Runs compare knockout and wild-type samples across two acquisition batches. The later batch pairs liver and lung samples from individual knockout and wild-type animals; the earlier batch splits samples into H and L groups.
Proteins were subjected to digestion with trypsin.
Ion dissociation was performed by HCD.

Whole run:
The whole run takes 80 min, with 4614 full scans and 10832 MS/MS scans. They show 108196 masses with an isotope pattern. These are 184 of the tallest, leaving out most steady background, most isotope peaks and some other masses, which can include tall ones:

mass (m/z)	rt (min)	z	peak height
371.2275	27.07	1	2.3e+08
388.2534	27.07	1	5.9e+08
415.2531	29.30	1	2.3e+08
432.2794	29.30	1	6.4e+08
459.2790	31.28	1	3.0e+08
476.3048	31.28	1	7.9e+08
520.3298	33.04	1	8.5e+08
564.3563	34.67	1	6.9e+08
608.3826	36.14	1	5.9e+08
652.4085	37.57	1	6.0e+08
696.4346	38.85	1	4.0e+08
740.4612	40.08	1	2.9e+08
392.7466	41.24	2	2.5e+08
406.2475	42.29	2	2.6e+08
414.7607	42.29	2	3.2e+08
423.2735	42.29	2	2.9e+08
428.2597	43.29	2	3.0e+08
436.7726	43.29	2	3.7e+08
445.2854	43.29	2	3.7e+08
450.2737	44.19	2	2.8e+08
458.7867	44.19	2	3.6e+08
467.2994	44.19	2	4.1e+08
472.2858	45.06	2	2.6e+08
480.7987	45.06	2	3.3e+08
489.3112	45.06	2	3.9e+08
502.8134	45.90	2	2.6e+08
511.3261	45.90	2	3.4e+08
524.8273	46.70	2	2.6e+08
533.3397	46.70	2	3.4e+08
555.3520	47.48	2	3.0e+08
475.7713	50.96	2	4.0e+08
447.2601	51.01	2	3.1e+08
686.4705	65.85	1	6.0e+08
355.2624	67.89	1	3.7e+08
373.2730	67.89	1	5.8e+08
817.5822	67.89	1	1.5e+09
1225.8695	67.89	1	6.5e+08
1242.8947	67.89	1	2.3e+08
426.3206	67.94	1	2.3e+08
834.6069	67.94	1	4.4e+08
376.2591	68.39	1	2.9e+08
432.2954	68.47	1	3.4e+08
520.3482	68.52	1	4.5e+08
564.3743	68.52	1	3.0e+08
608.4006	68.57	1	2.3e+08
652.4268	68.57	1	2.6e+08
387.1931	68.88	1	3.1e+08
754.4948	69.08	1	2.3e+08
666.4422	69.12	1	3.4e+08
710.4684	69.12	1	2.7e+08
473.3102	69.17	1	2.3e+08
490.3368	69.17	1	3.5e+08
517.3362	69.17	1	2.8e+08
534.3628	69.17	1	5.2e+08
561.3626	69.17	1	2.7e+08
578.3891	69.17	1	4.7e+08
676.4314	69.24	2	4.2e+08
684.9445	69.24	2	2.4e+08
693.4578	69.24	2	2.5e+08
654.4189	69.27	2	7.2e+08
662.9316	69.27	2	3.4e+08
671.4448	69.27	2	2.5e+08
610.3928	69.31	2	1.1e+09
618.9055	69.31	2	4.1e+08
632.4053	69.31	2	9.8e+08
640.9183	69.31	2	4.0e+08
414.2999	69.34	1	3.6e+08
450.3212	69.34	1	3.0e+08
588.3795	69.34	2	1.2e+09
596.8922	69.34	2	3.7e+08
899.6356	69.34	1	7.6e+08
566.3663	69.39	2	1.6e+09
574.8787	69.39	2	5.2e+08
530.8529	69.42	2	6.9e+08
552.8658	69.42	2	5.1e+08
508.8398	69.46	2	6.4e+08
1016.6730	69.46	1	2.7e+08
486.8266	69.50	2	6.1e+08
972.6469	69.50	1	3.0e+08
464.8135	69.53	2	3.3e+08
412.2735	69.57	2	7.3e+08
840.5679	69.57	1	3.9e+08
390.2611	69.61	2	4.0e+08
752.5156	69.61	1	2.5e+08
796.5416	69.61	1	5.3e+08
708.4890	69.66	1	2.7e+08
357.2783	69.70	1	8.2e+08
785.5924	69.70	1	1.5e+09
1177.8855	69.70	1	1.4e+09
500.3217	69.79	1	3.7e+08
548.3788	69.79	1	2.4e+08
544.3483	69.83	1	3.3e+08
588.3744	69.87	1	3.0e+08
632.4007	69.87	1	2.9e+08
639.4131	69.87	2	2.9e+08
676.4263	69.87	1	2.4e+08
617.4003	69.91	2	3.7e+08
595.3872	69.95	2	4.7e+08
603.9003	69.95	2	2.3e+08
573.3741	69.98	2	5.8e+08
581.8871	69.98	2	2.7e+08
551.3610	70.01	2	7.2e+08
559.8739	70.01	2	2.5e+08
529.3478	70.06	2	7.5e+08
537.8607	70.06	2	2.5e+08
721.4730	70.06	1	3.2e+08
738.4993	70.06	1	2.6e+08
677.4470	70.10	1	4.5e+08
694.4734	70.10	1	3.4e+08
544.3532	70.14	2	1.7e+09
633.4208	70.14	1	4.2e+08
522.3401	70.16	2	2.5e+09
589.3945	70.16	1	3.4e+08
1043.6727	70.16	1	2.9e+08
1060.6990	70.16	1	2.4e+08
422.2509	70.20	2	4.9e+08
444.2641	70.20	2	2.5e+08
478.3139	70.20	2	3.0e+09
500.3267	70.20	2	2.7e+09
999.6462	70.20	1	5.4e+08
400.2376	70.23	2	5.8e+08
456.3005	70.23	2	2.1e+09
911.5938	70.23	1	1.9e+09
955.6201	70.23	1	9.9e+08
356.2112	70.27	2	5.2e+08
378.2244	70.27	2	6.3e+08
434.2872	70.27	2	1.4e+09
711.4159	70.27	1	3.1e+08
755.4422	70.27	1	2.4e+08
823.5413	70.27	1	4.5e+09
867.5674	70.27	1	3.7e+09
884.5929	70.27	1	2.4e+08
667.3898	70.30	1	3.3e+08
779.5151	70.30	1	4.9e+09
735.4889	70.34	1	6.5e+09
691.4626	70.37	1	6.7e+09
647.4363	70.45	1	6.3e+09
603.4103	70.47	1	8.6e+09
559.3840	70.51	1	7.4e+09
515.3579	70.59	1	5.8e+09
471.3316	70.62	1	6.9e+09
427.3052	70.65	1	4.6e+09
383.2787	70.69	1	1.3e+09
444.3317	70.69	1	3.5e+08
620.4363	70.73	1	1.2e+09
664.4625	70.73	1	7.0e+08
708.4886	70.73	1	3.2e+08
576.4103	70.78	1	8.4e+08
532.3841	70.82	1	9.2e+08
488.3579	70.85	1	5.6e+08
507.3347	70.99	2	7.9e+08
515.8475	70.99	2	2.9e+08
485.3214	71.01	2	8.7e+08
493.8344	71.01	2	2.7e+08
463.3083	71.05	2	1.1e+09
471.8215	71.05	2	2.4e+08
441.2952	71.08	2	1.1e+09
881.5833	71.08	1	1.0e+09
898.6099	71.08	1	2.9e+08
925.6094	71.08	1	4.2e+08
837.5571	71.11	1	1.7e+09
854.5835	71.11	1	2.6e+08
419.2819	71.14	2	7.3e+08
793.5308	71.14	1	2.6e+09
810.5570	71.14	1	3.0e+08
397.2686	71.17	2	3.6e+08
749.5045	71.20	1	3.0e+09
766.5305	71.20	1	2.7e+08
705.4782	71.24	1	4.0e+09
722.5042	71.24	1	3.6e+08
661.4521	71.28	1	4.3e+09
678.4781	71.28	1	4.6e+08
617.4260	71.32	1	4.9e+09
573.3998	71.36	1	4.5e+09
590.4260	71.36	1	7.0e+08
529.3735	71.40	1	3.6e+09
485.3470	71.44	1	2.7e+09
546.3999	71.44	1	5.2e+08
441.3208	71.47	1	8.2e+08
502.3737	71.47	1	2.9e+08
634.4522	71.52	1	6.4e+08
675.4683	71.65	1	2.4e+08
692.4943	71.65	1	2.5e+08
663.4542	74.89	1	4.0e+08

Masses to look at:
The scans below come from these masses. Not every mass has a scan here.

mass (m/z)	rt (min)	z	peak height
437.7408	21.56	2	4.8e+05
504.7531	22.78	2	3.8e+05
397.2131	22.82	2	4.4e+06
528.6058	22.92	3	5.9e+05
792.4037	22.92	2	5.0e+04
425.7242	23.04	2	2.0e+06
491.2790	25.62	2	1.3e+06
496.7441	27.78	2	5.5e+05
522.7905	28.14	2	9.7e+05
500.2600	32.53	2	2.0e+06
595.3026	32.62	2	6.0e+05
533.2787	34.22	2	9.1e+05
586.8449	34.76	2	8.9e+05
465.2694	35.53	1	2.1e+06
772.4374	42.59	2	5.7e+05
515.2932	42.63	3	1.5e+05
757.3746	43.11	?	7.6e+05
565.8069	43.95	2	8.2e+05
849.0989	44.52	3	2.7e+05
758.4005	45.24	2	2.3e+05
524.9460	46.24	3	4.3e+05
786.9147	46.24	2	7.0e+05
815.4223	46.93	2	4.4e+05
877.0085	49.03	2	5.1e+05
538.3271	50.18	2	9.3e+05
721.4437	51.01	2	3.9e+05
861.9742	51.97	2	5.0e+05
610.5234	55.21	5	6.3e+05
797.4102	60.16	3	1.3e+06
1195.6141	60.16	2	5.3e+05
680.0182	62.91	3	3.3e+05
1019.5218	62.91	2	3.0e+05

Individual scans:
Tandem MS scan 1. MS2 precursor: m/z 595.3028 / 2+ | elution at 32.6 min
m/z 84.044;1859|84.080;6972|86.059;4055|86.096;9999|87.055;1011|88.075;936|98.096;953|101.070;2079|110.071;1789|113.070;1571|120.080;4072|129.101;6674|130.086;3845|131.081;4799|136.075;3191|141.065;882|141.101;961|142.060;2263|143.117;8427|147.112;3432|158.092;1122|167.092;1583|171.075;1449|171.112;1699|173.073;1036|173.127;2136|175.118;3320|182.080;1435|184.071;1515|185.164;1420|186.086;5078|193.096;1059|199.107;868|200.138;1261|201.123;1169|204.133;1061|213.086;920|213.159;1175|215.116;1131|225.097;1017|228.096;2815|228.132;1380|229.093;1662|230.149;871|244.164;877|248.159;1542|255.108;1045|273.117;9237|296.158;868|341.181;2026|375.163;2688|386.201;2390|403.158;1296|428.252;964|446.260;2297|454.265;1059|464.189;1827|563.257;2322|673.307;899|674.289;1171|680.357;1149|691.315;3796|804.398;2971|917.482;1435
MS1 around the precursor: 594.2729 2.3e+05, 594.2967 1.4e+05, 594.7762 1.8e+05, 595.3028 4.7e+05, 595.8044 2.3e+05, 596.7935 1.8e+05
Best candidate: [+57.0215]-TNLLQVC[+57.0215]ER
ID confidence: 0.70
Also possible: anything else - 0.30
Fragment annotation: 175.118 (y1 +R); 464.189 (y3 +C[+57.0215]E); 563.257 (y4 +V); 691.315 (y5 +Q); 804.398 (y6 +L); 917.482 (y7 +L); 273.117 (b2 +[+57.0215]-TN); 386.201 (b3 +L); 158.092 (y1-NH3); 673.307 (y5-H2O); 674.289 (y5-NH3); 255.108 (b2-H2O); 131.081 (a1); 84.044 (E-H2O immonium); 86.096 (L/I immonium); 87.055 (N immonium); 101.070 (Q immonium)

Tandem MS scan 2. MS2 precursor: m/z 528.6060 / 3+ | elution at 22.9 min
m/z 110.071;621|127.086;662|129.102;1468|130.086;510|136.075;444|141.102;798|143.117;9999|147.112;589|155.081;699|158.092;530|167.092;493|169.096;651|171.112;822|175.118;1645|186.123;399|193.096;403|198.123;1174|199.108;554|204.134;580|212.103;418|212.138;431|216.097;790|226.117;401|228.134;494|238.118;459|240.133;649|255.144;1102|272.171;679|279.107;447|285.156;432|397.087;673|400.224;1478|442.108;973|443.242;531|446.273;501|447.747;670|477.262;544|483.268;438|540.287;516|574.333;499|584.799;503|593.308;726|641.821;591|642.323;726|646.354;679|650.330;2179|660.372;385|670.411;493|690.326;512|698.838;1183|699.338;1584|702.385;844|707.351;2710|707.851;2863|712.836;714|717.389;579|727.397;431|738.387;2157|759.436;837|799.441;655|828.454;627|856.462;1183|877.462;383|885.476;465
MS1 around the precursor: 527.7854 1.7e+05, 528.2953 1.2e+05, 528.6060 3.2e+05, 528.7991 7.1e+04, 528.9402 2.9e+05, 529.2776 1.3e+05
Best candidate: [+57.0215]-LNNQYRPTGPNPR
ID confidence: 0.85
Also possible: anything else - 0.15
Fragment annotation: 175.118 (y1 +R); 272.171 (y2 +P); 483.268 (y4 +PN); 540.287 (y5 +G); 738.387 (y7 +PT); 447.747 (y8++ +R); 593.308 (y10++ +QY); 650.330 (y11++ +N); 707.351 (y12++ +N); 171.112 (b1 +[+57.0215]-L); 285.156 (b2 +N); 158.092 (y1-NH3); 255.144 (y2-NH3); 877.462 (y8-NH3); 584.799 (y10-NH3++); 641.821 (y11-NH3++); 698.838 (y12-NH3++); 143.117 (a1); 127.086 (int. GP-CO); 155.081 (int. GP); 199.108 (int. PT); 212.103 (int. PN); 136.075 (Y immonium); 642.323 (y11-NH3++ iso1); 699.338 (y12-NH3++ iso1); 707.851 (y12++ iso1)

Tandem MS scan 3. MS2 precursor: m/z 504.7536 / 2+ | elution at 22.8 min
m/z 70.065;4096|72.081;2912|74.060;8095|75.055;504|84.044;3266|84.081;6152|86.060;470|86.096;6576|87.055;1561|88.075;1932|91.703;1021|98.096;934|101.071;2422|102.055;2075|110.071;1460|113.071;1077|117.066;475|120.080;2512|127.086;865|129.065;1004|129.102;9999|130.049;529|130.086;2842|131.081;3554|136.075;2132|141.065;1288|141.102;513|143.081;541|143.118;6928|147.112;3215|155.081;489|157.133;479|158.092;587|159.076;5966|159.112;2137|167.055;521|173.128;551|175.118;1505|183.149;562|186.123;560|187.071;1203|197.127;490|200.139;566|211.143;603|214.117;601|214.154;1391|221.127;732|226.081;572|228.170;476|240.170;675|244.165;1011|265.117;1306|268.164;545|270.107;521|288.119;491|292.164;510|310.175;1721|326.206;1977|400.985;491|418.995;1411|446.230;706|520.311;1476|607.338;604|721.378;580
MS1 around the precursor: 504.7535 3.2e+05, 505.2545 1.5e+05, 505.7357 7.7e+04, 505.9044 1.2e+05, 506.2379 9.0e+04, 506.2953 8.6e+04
Best candidate: TGENSPLYK
ID confidence: 0.99
Fragment annotation: 147.112 (y1 +K); 310.175 (y2 +Y); 520.311 (y4 +PL); 607.338 (y5 +S); 721.378 (y6 +N); 159.076 (b2 +TG); 288.119 (b3 +E); 129.102 (y1-H2O); 130.086 (y1-NH3); 292.164 (y2-H2O); 141.065 (b2-H2O); 270.107 (b3-H2O); 74.060 (a1); 131.081 (a2); 70.065 (P immonium); 84.044 (E-H2O immonium); 84.081 (K-NH3 immonium); 86.096 (L/I immonium); 87.055 (N immonium); 102.055 (E immonium); 136.075 (Y immonium)

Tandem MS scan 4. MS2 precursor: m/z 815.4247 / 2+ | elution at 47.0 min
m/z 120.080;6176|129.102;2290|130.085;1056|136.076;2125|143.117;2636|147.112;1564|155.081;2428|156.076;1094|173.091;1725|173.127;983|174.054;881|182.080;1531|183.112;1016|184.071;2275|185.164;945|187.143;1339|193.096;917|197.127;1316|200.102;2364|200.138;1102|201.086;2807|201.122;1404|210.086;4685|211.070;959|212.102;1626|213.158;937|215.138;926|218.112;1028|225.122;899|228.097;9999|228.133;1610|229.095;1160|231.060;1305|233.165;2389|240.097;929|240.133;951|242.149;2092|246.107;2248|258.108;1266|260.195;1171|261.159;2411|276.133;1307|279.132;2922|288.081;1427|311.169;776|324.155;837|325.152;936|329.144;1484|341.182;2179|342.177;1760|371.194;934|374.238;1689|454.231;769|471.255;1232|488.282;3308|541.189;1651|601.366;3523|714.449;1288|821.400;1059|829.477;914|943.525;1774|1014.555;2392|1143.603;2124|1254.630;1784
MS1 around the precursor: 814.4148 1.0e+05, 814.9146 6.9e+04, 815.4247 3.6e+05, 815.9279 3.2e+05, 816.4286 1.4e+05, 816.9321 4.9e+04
Best candidate: [+57.0215]-STLQEANDILNNLK
ID confidence: 0.70
Also possible: anything else - 0.30
Fragment annotation: 147.112 (y1 +K); 260.195 (y2 +L); 374.238 (y3 +N); 488.282 (y4 +N); 601.366 (y5 +L); 714.449 (y6 +I); 829.477 (y7 +D); 943.525 (y8 +N); 1014.555 (y9 +A); 1143.603 (y10 +E); 246.107 (b2 +[+57.0215]-ST); 129.102 (y1-H2O); 130.085 (y1-NH3); 471.255 (y4-NH3); 1254.630 (y11-NH3); 228.097 (b2-H2O); 341.182 (b3-H2O); 218.112 (a2); 329.144 (int. QEA); 342.177 (int. LNN); 371.194 (int. LQE)

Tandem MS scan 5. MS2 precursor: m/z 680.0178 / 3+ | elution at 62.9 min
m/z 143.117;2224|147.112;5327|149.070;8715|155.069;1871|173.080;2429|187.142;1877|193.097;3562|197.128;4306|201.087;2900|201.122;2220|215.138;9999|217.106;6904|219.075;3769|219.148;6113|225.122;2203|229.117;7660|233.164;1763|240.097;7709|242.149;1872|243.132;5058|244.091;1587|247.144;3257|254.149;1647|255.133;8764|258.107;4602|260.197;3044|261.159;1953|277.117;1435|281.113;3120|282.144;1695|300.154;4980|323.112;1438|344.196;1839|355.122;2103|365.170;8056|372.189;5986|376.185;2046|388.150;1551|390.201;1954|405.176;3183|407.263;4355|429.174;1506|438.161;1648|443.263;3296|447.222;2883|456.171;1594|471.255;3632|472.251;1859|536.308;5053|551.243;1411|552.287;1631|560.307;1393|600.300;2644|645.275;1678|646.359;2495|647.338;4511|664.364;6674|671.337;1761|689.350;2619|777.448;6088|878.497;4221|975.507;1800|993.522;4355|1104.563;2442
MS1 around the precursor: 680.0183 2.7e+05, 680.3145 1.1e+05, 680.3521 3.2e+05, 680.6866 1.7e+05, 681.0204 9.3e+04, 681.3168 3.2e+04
Best candidate: ELFVEAVEQDTLQEFLK
ID confidence: 0.99
Fragment annotation: 147.112 (y1 +K); 260.197 (y2 +L); 407.263 (y3 +F); 536.308 (y4 +E); 664.364 (y5 +Q); 777.448 (y6 +L); 878.497 (y7 +T); 993.522 (y8 +D); 243.132 (b2 +EL); 390.201 (b3 +F); 689.350 (b6 +VEA); 646.359 (y5-H2O); 647.338 (y5-NH3); 975.507 (y8-H2O); 1104.563 (y9-NH3); 552.287 (y9-H2O++); 225.122 (b2-H2O); 372.189 (b3-H2O); 471.255 (b4-H2O); 600.300 (b5-H2O); 671.337 (b6-H2O); 215.138 (a2); 282.144 (int. VEA-H2O); 300.154 (int. VEA); 376.185 (int. FVE); 405.176 (int. QEF); 447.222 (int. FVEA)

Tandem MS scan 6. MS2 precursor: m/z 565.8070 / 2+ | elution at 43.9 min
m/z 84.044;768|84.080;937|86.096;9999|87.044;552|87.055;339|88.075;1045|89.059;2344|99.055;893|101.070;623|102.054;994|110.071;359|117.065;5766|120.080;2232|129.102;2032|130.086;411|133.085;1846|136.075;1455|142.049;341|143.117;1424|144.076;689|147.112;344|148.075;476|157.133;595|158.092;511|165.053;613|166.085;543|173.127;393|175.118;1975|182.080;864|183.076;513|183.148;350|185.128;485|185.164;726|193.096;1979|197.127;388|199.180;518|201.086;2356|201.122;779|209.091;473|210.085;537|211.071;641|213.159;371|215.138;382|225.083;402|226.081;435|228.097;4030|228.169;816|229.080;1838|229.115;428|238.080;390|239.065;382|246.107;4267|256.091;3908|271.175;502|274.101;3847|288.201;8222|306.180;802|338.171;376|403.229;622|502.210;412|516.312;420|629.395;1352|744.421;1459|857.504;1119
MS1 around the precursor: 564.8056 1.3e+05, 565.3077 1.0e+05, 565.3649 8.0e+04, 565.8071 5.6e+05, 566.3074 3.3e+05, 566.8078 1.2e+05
Best candidate: [+57.0215]-SEIDLLDIR
ID confidence: 0.75
Also possible: anything else - 0.25
Fragment annotation: 175.118 (y1 +R); 288.201 (y2 +I); 403.229 (y3 +D); 516.312 (y4 +L); 629.395 (y5 +L); 744.421 (y6 +D); 857.504 (y7 +I); 274.101 (b2 +[+57.0215]-SE); 502.210 (b4 +ID); 158.092 (y1-NH3); 271.175 (y2-NH3); 256.091 (b2-H2O); 117.065 (a1); 246.107 (a2); 201.122 (int. ID-CO); 229.115 (int. ID); 84.044 (E-H2O immonium); 86.096 (L/I immonium); 102.054 (E immonium)

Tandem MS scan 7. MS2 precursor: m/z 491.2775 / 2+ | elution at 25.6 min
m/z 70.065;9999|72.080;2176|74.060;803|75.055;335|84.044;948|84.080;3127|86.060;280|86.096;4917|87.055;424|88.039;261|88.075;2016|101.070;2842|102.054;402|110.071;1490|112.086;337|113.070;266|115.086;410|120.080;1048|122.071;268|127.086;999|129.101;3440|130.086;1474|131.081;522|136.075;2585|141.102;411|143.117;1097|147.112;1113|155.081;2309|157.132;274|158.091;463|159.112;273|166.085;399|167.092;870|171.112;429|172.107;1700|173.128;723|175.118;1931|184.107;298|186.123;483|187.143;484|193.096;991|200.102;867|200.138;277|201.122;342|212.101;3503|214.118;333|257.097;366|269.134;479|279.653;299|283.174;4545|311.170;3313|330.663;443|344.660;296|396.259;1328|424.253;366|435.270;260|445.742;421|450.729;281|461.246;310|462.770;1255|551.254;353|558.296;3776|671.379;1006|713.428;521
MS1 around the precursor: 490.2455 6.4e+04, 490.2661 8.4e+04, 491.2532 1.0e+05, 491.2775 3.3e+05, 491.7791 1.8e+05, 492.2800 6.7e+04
Best candidate: PGGVLPGTGAR
ID confidence: 0.99
Fragment annotation: 175.118 (y1 +R); 461.246 (y5); 558.296 (y6 +P); 279.653 (y6++); 671.379 (y7 +L); 155.081 (b2 +PG); 212.101 (b3 +G); 311.170 (b4 +V); 424.253 (b5 +L); 158.091 (y1-NH3); 127.086 (a2); 184.107 (a3); 283.174 (a4); 396.259 (a5); 214.118 (int. GGV); 70.065 (P immonium); 72.080 (V immonium); 74.060 (T immonium); 86.096 (L/I immonium); 112.086 (R-NH3 immonium)

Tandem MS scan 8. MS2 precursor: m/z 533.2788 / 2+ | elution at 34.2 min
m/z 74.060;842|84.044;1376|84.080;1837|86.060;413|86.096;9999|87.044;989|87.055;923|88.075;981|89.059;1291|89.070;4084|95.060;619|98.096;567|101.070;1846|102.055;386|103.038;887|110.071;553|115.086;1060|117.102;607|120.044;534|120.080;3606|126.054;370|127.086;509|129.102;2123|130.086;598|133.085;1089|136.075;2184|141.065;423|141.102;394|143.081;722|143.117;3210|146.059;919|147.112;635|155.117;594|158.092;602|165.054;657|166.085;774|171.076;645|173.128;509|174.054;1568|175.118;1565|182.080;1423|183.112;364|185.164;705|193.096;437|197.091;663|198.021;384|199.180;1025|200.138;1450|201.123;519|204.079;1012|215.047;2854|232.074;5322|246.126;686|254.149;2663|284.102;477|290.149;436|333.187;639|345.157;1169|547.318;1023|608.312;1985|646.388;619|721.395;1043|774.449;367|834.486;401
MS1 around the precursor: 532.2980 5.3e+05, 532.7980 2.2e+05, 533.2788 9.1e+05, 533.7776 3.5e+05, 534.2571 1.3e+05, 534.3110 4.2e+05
Best candidate: AC[+57.0215]LIGTQFR
ID confidence: 0.95
Fragment annotation: 175.118 (y1 +R); 608.312 (y5); 721.395 (y6 +I); 834.486 (y7 +L); 232.074 (b2 +AC[+57.0215]); 345.157 (b3 +L); 158.092 (y1-NH3); 204.079 (a2); 74.060 (T immonium); 84.044 (Q-NH3 immonium); 86.096 (L/I immonium); 101.070 (Q immonium); 120.080 (F immonium)

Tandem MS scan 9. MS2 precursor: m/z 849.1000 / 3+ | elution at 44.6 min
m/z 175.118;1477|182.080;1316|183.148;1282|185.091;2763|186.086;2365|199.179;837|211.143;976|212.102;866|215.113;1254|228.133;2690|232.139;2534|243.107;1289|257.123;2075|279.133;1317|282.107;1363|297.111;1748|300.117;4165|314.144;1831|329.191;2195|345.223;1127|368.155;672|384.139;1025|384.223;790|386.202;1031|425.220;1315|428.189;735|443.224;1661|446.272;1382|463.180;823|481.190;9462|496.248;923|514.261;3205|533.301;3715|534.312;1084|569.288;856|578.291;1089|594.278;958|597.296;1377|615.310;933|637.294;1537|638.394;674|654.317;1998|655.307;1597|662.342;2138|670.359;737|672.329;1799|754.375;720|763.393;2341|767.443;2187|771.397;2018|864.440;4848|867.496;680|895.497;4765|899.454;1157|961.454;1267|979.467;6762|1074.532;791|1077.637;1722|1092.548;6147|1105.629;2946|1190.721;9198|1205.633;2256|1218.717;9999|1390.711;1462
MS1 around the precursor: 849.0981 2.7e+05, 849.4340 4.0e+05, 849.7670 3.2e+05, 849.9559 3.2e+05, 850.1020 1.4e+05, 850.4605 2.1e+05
Best candidate: [+57.0215]-LGSQATGVQGQAGQLLDTTESTLGR
ID confidence: 0.60
Also possible: anything else - 0.40
Fragment annotation: 175.118 (y1 +R); 232.139 (y2 +G); 345.223 (y3 +L); 446.272 (y4 +T); 533.301 (y5 +S); 662.342 (y6 +E); 763.393 (y7 +T); 864.440 (y8 +T); 979.467 (y9 +D); 1092.548 (y10 +L); 1205.633 (y11 +L); 1390.711 (y13 +GQ); 228.133 (b2 +[+57.0215]-LG); 443.224 (b4 +SQ); 514.261 (b5 +A); 615.310 (b6 +T); 672.329 (b7 +G); 771.397 (b8 +V); 899.454 (b9 +Q); 215.113 (y2-NH3); 961.454 (y9-H2O); 1074.532 (y10-H2O); 496.248 (b5-H2O); 597.296 (b6-H2O); 654.317 (b7-H2O); 655.307 (b7-NH3); 754.375 (b8-NH3); 186.086 (int. QG); 257.123 (int. GQA); 314.144 (int. QGQ); 386.202 (int. TGVQ)

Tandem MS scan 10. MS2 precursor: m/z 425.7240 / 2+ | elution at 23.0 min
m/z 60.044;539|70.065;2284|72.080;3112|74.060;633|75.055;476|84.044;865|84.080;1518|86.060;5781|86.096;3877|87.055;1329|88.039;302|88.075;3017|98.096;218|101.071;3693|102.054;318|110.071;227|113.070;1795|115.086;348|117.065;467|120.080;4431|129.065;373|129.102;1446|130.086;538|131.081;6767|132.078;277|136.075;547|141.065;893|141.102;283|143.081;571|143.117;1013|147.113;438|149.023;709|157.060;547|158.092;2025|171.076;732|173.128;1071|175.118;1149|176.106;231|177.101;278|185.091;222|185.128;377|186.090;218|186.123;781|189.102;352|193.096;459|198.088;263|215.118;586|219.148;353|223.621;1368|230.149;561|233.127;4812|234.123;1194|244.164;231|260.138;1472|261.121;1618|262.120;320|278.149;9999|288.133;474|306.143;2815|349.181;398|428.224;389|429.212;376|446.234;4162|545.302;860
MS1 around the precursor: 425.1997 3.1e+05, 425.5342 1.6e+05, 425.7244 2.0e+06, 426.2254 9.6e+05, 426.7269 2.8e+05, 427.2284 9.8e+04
Best candidate: [+57.0215]-TFVPSSR
ID confidence: 0.50
Also possible: anything else - 0.50
Fragment annotation: 175.118 (y1 +R); 349.181 (y3 +SS); 446.234 (y4 +P); 223.621 (y4++); 545.302 (y5 +V); 306.143 (b2 +[+57.0215]-TF); 158.092 (y1-NH3); 428.224 (y4-H2O); 288.133 (b2-H2O); 131.081 (a1); 278.149 (a2); 185.091 (int. PS); 60.044 (S immonium); 70.065 (P immonium); 72.080 (V immonium); 74.060 (T immonium); 120.080 (F immonium)

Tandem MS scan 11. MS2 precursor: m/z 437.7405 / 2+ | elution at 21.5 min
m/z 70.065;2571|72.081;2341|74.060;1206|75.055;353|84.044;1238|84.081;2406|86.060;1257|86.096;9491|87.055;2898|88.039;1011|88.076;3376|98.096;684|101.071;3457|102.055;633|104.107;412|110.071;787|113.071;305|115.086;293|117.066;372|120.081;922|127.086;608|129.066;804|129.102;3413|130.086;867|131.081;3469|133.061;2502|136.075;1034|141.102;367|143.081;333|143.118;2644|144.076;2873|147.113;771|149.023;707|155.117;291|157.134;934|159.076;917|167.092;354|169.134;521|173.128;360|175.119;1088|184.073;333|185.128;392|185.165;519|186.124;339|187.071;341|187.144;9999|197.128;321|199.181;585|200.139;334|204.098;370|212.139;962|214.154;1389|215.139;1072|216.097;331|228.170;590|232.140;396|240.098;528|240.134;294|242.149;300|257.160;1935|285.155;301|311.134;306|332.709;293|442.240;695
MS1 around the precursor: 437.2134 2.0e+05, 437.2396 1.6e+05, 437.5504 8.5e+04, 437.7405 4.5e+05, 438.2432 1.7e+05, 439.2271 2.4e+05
Best candidate: no peptide assigned

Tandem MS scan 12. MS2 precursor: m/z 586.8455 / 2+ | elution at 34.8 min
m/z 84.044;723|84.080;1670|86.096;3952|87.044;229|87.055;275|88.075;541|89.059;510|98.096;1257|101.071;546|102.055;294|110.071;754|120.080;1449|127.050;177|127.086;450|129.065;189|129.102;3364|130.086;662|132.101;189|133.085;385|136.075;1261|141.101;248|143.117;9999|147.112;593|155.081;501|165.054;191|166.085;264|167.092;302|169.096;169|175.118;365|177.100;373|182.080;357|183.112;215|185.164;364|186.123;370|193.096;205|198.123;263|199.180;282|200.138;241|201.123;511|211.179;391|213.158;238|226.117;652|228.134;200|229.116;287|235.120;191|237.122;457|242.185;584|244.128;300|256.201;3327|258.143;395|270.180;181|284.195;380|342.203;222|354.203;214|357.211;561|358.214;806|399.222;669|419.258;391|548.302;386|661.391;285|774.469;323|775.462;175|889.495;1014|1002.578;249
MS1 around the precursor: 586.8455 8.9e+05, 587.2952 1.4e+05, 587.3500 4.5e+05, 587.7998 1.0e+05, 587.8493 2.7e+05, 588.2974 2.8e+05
Best candidate: [+57.0215]-ILDLIESGKK
ID confidence: 0.75
Also possible: anything else - 0.25
Fragment annotation: 147.112 (y1 +K); 419.258 (y4 +SGK); 548.302 (y5 +E); 661.391 (y6 +I); 774.469 (y7 +L); 889.495 (y8 +D); 1002.578 (y9 +L); 284.195 (b2 +[+57.0215]-IL); 399.222 (b3 +D); 129.102 (y1-H2O); 130.086 (y1-NH3); 143.117 (a1); 256.201 (a2); 186.123 (int. GK); 201.123 (int. LD-CO); 229.116 (int. LD); 342.203 (int. LDL); 84.044 (E-H2O immonium); 84.080 (K-NH3 immonium); 86.096 (L/I immonium); 102.055 (E immonium)

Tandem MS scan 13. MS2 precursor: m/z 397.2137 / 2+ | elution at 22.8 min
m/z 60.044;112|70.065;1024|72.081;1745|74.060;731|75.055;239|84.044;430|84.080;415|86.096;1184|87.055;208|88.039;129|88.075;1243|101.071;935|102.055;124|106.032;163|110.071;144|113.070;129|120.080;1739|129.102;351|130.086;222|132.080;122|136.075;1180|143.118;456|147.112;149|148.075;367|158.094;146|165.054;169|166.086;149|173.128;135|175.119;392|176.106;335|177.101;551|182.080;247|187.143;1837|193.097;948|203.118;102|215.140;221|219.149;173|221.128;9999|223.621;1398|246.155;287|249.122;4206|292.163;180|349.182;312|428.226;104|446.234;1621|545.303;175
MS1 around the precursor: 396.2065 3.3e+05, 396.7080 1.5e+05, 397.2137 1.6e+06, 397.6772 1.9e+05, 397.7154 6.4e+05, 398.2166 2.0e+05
Best candidate: TFVPSSR
ID confidence: 0.80
Also possible: anything else - 0.20
Fragment annotation: 175.119 (y1 +R); 349.182 (y3 +SS); 446.234 (y4 +P); 223.621 (y4++); 545.303 (y5 +V); 249.122 (b2 +TF); 158.094 (y1-NH3); 428.226 (y4-H2O); 74.060 (a1); 221.128 (a2); 60.044 (S immonium); 70.065 (P immonium); 72.081 (V immonium); 120.080 (F immonium)

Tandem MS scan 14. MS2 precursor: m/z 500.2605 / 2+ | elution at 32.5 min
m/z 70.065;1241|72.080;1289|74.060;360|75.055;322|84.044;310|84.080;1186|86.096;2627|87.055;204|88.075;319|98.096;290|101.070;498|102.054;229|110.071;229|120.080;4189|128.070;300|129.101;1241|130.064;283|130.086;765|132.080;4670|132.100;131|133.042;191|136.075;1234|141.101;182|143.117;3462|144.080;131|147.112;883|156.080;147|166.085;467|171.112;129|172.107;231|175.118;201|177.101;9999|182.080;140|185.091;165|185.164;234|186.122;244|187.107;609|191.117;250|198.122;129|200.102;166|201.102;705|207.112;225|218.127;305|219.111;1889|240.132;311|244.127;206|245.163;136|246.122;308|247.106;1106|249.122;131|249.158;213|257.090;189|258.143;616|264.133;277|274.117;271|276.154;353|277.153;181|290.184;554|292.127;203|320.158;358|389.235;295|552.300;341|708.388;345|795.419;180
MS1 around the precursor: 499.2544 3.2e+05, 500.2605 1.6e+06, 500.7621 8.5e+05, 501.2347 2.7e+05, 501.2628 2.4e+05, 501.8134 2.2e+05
Best candidate: [+57.0215]-FSGVYLEK
ID confidence: 0.75
Also possible: anything else - 0.25
Fragment annotation: 147.112 (y1 +K); 276.154 (y2 +E); 389.235 (y3 +L); 552.300 (y4 +Y); 708.388 (y6 +GV); 795.419 (y7 +S); 292.127 (b2 +[+57.0215]-FS); 129.101 (y1-H2O); 130.086 (y1-NH3); 258.143 (y2-H2O); 274.117 (b2-H2O); 177.101 (a1); 264.133 (a2); 244.127 (int. SGV); 249.158 (int. YL-CO); 277.153 (int. YL); 320.158 (int. GVY); 72.080 (V immonium); 84.044 (E-H2O immonium); 84.080 (K-NH3 immonium); 86.096 (L/I immonium); 102.054 (E immonium); 120.080 (F immonium); 136.075 (Y immonium)

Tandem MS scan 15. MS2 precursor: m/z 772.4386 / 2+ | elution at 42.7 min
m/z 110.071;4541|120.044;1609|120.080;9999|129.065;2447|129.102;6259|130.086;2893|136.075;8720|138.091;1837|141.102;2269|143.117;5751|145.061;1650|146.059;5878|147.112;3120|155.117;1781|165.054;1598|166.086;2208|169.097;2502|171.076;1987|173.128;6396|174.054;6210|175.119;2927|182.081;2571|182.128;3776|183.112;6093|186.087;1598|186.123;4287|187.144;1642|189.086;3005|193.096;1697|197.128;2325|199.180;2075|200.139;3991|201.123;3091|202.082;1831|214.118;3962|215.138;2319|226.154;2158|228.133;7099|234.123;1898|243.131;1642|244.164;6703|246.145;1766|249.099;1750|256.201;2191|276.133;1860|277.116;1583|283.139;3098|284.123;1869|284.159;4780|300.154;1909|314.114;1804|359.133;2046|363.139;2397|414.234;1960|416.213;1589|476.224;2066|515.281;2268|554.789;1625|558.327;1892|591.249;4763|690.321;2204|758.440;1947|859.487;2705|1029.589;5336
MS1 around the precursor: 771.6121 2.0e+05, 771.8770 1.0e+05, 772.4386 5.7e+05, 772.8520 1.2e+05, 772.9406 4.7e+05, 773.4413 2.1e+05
Best candidate: STINVGLTSISNLPK
ID confidence: 0.99
Fragment annotation: 147.112 (y1 +K); 244.164 (y2 +P); 558.327 (y5 +SNL); 758.440 (y7 +SI); 859.487 (y8 +T); 1029.589 (y10 +GL); 189.086 (b2 +ST); 416.213 (b4 +IN); 515.281 (b5 +V); 129.102 (y1-H2O); 130.086 (y1-NH3); 226.154 (y2-H2O); 171.076 (b2-H2O); 284.159 (b3-H2O)

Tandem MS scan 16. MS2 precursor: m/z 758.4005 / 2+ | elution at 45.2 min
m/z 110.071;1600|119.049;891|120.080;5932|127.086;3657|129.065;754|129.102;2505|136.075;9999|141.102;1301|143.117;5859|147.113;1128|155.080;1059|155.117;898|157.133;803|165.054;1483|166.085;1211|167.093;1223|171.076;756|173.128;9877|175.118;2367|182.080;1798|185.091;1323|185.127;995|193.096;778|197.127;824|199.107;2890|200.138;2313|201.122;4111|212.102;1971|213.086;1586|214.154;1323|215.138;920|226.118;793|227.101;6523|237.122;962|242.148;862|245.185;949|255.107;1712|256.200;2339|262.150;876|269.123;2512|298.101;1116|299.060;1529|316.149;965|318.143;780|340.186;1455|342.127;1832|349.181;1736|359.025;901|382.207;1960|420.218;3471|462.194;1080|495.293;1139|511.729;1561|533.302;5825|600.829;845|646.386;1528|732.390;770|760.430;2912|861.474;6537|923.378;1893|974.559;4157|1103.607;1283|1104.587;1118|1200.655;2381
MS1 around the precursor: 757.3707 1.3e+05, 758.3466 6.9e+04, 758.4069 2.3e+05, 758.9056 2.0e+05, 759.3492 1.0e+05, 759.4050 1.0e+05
Best candidate: SLDPELTNILASSR
ID confidence: 0.99
Fragment annotation: 175.118 (y1 +R); 262.150 (y2 +S); 349.181 (y3 +S); 420.218 (y4 +A); 533.302 (y5 +L); 646.386 (y6 +I); 760.430 (y7 +N); 861.474 (y8 +T); 974.559 (y9 +L); 1103.607 (y10 +E); 1200.655 (y11 +P); 600.829 (y11++); 201.122 (b2 +SL); 316.149 (b3 +D); 173.128 (a2); 340.186 (int. PEL); 342.127 (int. DPE)

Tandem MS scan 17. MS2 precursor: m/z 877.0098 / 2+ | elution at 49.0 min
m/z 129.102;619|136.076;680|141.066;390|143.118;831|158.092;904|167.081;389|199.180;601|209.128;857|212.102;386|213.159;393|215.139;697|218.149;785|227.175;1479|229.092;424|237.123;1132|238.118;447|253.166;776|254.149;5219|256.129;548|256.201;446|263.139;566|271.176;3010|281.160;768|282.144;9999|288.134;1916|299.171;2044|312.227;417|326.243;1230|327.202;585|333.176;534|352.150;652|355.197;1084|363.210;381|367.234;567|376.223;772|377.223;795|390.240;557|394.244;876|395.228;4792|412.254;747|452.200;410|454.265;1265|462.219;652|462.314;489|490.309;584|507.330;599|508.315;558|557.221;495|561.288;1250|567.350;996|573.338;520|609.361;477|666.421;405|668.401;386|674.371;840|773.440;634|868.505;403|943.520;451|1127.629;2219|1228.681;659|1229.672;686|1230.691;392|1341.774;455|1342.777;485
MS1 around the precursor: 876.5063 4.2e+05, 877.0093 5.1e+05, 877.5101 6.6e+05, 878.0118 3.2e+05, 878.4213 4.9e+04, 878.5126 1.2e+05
Best candidate: unassigned

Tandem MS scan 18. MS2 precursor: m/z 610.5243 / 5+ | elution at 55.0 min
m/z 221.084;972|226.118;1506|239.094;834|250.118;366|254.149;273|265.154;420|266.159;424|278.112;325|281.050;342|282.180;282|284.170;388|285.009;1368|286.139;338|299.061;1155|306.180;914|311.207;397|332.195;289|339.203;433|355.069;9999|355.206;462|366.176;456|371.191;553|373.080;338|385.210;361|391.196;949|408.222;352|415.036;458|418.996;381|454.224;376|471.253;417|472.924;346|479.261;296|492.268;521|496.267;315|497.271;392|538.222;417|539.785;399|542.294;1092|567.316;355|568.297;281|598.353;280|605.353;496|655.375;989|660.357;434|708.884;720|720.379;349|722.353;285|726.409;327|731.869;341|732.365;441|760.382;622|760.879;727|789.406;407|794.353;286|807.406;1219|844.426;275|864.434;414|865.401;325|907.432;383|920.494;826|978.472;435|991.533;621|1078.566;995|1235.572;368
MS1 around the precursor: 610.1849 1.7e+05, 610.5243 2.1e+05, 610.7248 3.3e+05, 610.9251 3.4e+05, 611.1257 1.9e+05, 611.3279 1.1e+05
Best candidate: [+57.0215]-KVADALANAAGHLDDLPGALSALSDLHAHK
ID confidence: 0.70
Also possible: anything else - 0.30
Fragment annotation: 284.170 (y2 +HK); 355.206 (y3 +A); 492.268 (y4 +H); 605.353 (y5 +L); 720.379 (y6 +D); 807.406 (y7 +S); 920.494 (y8 +L); 991.533 (y9 +A); 496.267 (y9++); 1078.566 (y10 +S); 539.785 (y10++); 660.357 (y13++ +GAL); 708.884 (y14++ +P); 472.924 (y14+++); 471.253 (b4); 542.294 (b5 +A); 655.375 (b6 +L); 726.409 (b7 +A); 760.382 (b15++); 266.159 (y2-H2O); 789.406 (y7-H2O); 339.203 (b3-NH3); 454.224 (b4-NH3); 226.118 (int. PGA); 286.139 (int. VAD); 366.176 (int. HLD); 371.191 (int. ADAL); 497.271 (int. PGALSA); 760.879 (b15++ iso1)

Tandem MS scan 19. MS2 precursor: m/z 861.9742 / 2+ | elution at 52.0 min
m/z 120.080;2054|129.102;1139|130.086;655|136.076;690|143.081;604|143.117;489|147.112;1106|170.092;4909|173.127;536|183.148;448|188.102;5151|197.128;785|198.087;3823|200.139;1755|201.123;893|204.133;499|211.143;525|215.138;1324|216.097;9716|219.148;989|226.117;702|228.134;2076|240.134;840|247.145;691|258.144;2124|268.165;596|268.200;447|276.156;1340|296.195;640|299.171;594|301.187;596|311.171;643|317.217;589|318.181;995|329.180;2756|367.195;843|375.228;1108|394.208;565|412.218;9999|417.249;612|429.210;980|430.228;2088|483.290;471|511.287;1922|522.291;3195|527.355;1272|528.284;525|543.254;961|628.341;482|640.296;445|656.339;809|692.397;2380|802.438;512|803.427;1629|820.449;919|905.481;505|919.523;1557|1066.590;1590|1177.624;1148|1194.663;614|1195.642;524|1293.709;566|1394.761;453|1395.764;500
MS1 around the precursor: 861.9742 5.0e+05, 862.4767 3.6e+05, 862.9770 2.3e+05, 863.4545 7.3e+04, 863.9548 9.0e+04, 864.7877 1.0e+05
Best candidate: [+57.0215]-SALTVQFVQGIFVEK
ID confidence: 0.75
Also possible: anything else - 0.25
Fragment annotation: 147.112 (y1 +K); 276.156 (y2 +E); 375.228 (y3 +V); 522.291 (y4 +F); 692.397 (y6 +GI); 820.449 (y7 +Q); 919.523 (y8 +V); 1066.590 (y9 +F); 1194.663 (y10 +Q); 1293.709 (y11 +V); 1394.761 (y12 +T); 216.097 (b2 +[+57.0215]-SA); 329.180 (b3 +L); 430.228 (b4 +T); 129.102 (y1-H2O); 130.086 (y1-NH3); 258.144 (y2-H2O); 802.438 (y7-H2O); 803.427 (y7-NH3); 1177.624 (y10-NH3); 198.087 (b2-H2O); 311.171 (b3-H2O); 412.218 (b4-H2O); 511.287 (b5-H2O); 188.102 (a2); 301.187 (a3); 173.127 (int. TV-CO); 197.128 (int. LT-H2O); 200.139 (int. VQ-CO); 201.123 (int. TV); 215.138 (int. LT); 219.148 (int. FV-CO); 228.134 (int. VQ); 247.145 (int. FV); 299.171 (int. QGI); 318.181 (int. GIF); 417.249 (int. GIFV); 120.080 (F immonium); 1395.764 (y12 iso1)

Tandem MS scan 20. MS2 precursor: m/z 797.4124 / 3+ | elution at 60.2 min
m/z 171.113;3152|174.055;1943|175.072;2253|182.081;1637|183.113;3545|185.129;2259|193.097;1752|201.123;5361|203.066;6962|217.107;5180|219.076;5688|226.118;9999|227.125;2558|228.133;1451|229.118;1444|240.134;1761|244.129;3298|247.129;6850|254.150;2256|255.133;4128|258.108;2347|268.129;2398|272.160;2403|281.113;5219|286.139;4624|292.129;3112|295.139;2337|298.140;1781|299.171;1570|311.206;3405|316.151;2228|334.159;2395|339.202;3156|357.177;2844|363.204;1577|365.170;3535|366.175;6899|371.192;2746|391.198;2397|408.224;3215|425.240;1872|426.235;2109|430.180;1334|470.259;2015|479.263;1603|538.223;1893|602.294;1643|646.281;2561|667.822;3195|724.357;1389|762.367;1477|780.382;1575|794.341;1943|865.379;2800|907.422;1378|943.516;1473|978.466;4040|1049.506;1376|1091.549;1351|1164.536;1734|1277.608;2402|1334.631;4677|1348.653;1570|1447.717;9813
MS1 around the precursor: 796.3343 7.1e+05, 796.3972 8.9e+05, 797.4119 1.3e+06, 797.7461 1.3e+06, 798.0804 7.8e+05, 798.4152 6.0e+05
Best candidate: VADALANAAGHLDDLPGALSALSDL
ID confidence: 0.90
Fragment annotation: 247.129 (y2 +DL); 334.159 (y3 +S); 943.516 (y10); 171.113 (b2 +VA); 286.139 (b3 +D); 357.177 (b4 +A); 470.259 (b5 +L); 1334.631 (b14); 667.822 (b14++); 1447.717 (b15 +L); 724.357 (b15++); 229.118 (y2-H2O); 316.151 (y3-H2O); 268.129 (b3-H2O); 780.382 (b9-NH3); 226.118 (int. PGA); 254.150 (int. ALS-H2O); 258.108 (int. ADA); 272.160 (int. ALS); 299.171 (int. LAN); 339.202 (int. LPGA); 366.175 (int. HLD); 371.192 (int. ADAL); 426.235 (int. PGALS)

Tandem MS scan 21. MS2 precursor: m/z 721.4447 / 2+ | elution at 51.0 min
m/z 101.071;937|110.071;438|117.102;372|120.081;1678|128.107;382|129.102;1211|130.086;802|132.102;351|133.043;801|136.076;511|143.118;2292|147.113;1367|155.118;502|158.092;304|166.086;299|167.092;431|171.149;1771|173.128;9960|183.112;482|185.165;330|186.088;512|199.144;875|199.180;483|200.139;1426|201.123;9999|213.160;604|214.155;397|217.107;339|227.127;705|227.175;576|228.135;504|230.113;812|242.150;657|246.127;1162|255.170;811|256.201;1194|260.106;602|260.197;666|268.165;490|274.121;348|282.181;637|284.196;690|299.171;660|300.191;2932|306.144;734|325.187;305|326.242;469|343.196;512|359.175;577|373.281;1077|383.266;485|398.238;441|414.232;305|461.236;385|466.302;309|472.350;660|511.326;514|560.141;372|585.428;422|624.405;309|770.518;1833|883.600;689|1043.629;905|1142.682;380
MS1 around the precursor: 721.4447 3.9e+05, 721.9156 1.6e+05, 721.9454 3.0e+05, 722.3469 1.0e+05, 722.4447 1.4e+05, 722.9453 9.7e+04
Best candidate: TVVVC[+57.0215]IGQIVLLK
ID confidence: 0.99
Fragment annotation: 147.113 (y1 +K); 260.197 (y2 +L); 373.281 (y3 +L); 472.350 (y4 +V); 585.428 (y5 +I); 770.518 (y7 +GQ); 883.600 (y8 +I); 1043.629 (y9 +C[+57.0215]); 1142.682 (y10 +V); 201.123 (b2 +TV); 300.191 (b3 +V); 129.102 (y1-H2O); 130.086 (y1-NH3); 183.112 (b2-H2O); 282.181 (b3-H2O); 173.128 (a2); 158.092 (int. GQ-CO); 171.149 (int. VV-CO); 185.165 (int. IV-CO); 186.088 (int. GQ); 199.144 (int. VV); 199.180 (int. LL-CO); 213.160 (int. IV); 214.155 (int. QI-CO); 227.175 (int. LL); 242.150 (int. QI); 246.127 (int. C[+57.0215]I-CO); 260.106 (int. VC[+57.0215]); 274.121 (int. C[+57.0215]I); 299.171 (int. IGQ); 326.242 (int. IVL); 359.175 (int. VVC[+57.0215]); 398.238 (int. GQIV); 101.071 (Q immonium); 133.043 (C(cam) immonium)

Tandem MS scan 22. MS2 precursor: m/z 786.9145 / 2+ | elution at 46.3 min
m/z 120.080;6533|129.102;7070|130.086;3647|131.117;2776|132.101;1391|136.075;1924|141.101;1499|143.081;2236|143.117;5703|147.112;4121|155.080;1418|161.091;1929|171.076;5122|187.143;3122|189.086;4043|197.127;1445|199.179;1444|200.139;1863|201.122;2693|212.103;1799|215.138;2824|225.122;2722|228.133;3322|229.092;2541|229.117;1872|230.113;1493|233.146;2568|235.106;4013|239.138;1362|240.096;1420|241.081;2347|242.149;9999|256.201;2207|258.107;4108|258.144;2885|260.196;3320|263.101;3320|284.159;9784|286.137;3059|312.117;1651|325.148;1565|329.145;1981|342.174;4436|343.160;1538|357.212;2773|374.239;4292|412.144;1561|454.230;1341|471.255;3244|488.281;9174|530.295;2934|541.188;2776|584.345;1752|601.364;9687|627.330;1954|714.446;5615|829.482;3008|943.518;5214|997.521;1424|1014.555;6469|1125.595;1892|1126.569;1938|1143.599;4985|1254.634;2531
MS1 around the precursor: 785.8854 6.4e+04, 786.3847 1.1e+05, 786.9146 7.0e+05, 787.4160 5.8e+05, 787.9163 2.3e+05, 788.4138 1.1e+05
Best candidate: STLQEANDILNNLK
ID confidence: 0.99
Fragment annotation: 147.112 (y1 +K); 260.196 (y2 +L); 374.239 (y3 +N); 488.281 (y4 +N); 601.364 (y5 +L); 714.446 (y6 +I); 829.482 (y7 +D); 943.518 (y8 +N); 1014.555 (y9 +A); 1143.599 (y10 +E); 189.086 (b2 +ST); 129.102 (y1-H2O); 130.086 (y1-NH3); 357.212 (y3-NH3); 471.255 (y4-NH3); 997.521 (y9-NH3); 1125.595 (y10-H2O); 1126.569 (y10-NH3); 1254.634 (y11-NH3); 627.330 (y11-H2O++); 171.076 (b2-H2O); 284.159 (b3-H2O); 161.091 (a2); 187.143 (int. TL-CO); 197.127 (int. TL-H2O); 200.139 (int. LN-CO); 201.122 (int. DI-CO); 215.138 (int. TL); 228.133 (int. LN); 229.092 (int. NN); 229.117 (int. DI); 230.113 (int. QE-CO); 240.096 (int. QE-H2O); 242.149 (int. LQ); 258.107 (int. QE); 329.145 (int. QEA); 342.174 (int. LNN); 343.160 (int. NDI)

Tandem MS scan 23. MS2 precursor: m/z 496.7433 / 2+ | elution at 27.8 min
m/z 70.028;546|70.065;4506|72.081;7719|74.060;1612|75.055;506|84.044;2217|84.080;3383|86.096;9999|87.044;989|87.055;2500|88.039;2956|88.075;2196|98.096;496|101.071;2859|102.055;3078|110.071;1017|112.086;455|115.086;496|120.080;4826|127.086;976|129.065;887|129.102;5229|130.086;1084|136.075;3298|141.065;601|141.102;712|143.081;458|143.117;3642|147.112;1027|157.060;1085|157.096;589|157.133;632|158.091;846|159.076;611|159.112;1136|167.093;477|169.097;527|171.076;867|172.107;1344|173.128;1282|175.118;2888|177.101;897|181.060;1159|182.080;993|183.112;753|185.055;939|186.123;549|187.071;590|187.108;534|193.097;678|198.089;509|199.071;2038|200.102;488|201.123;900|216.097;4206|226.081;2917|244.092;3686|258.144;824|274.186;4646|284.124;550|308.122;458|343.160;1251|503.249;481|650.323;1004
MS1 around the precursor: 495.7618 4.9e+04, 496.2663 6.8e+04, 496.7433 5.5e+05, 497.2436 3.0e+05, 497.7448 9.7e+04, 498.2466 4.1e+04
Best candidate: NEVFNDVR
ID confidence: 0.95
Fragment annotation: 175.118 (y1 +R); 274.186 (y2 +V); 650.323 (y5 +FND); 244.092 (b2 +NE); 343.160 (b3 +V); 158.091 (y1-NH3); 226.081 (b2-H2O); 87.055 (a1); 216.097 (a2); 72.081 (V immonium); 84.044 (E-H2O immonium); 88.039 (D immonium); 102.055 (E immonium); 112.086 (R-NH3 immonium); 120.080 (F immonium)

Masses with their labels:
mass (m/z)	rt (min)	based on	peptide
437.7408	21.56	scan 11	unknown
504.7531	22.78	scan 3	TGENSPLYK
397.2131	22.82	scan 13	TFVPSSR (uncertain)
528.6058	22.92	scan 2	[+57.0215]-LNNQYRPTGPNPR
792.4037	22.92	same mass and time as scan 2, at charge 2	[+57.0215]-LNNQYRPTGPNPR
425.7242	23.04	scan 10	[+57.0215]-TFVPSSR (only a guess)
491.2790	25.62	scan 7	PGGVLPGTGAR
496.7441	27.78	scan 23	NEVFNDVR
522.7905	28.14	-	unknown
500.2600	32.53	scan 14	[+57.0215]-FSGVYLEK (uncertain)
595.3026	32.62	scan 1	[+57.0215]-TNLLQVC[+57.0215]ER (uncertain)
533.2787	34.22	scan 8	AC[+57.0215]LIGTQFR
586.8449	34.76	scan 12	[+57.0215]-ILDLIESGKK (uncertain)
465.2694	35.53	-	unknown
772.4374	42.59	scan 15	STINVGLTSISNLPK
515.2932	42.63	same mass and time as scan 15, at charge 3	STINVGLTSISNLPK
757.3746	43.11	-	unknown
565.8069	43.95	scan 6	[+57.0215]-SEIDLLDIR (uncertain)
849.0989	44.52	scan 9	[+57.0215]-LGSQATGVQGQAGQLLDTTESTLGR (uncertain)
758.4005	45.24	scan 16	SLDPELTNILASSR
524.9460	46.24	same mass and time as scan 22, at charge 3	STLQEANDILNNLK
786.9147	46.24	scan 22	STLQEANDILNNLK
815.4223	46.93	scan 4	[+57.0215]-STLQEANDILNNLK (uncertain)
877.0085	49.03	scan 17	unknown
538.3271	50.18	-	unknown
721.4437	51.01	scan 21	TVVVC[+57.0215]IGQIVLLK
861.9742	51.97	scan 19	[+57.0215]-SALTVQFVQGIFVEK (uncertain)
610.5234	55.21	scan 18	[+57.0215]-KVADALANAAGHLDDLPGALSALSDLHAHK (uncertain)
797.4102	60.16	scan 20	VADALANAAGHLDDLPGALSALSDL
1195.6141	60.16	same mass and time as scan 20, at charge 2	VADALANAAGHLDDLPGALSALSDL
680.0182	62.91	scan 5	ELFVEAVEQDTLQEFLK
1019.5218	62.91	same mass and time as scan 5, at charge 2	ELFVEAVEQDTLQEFLK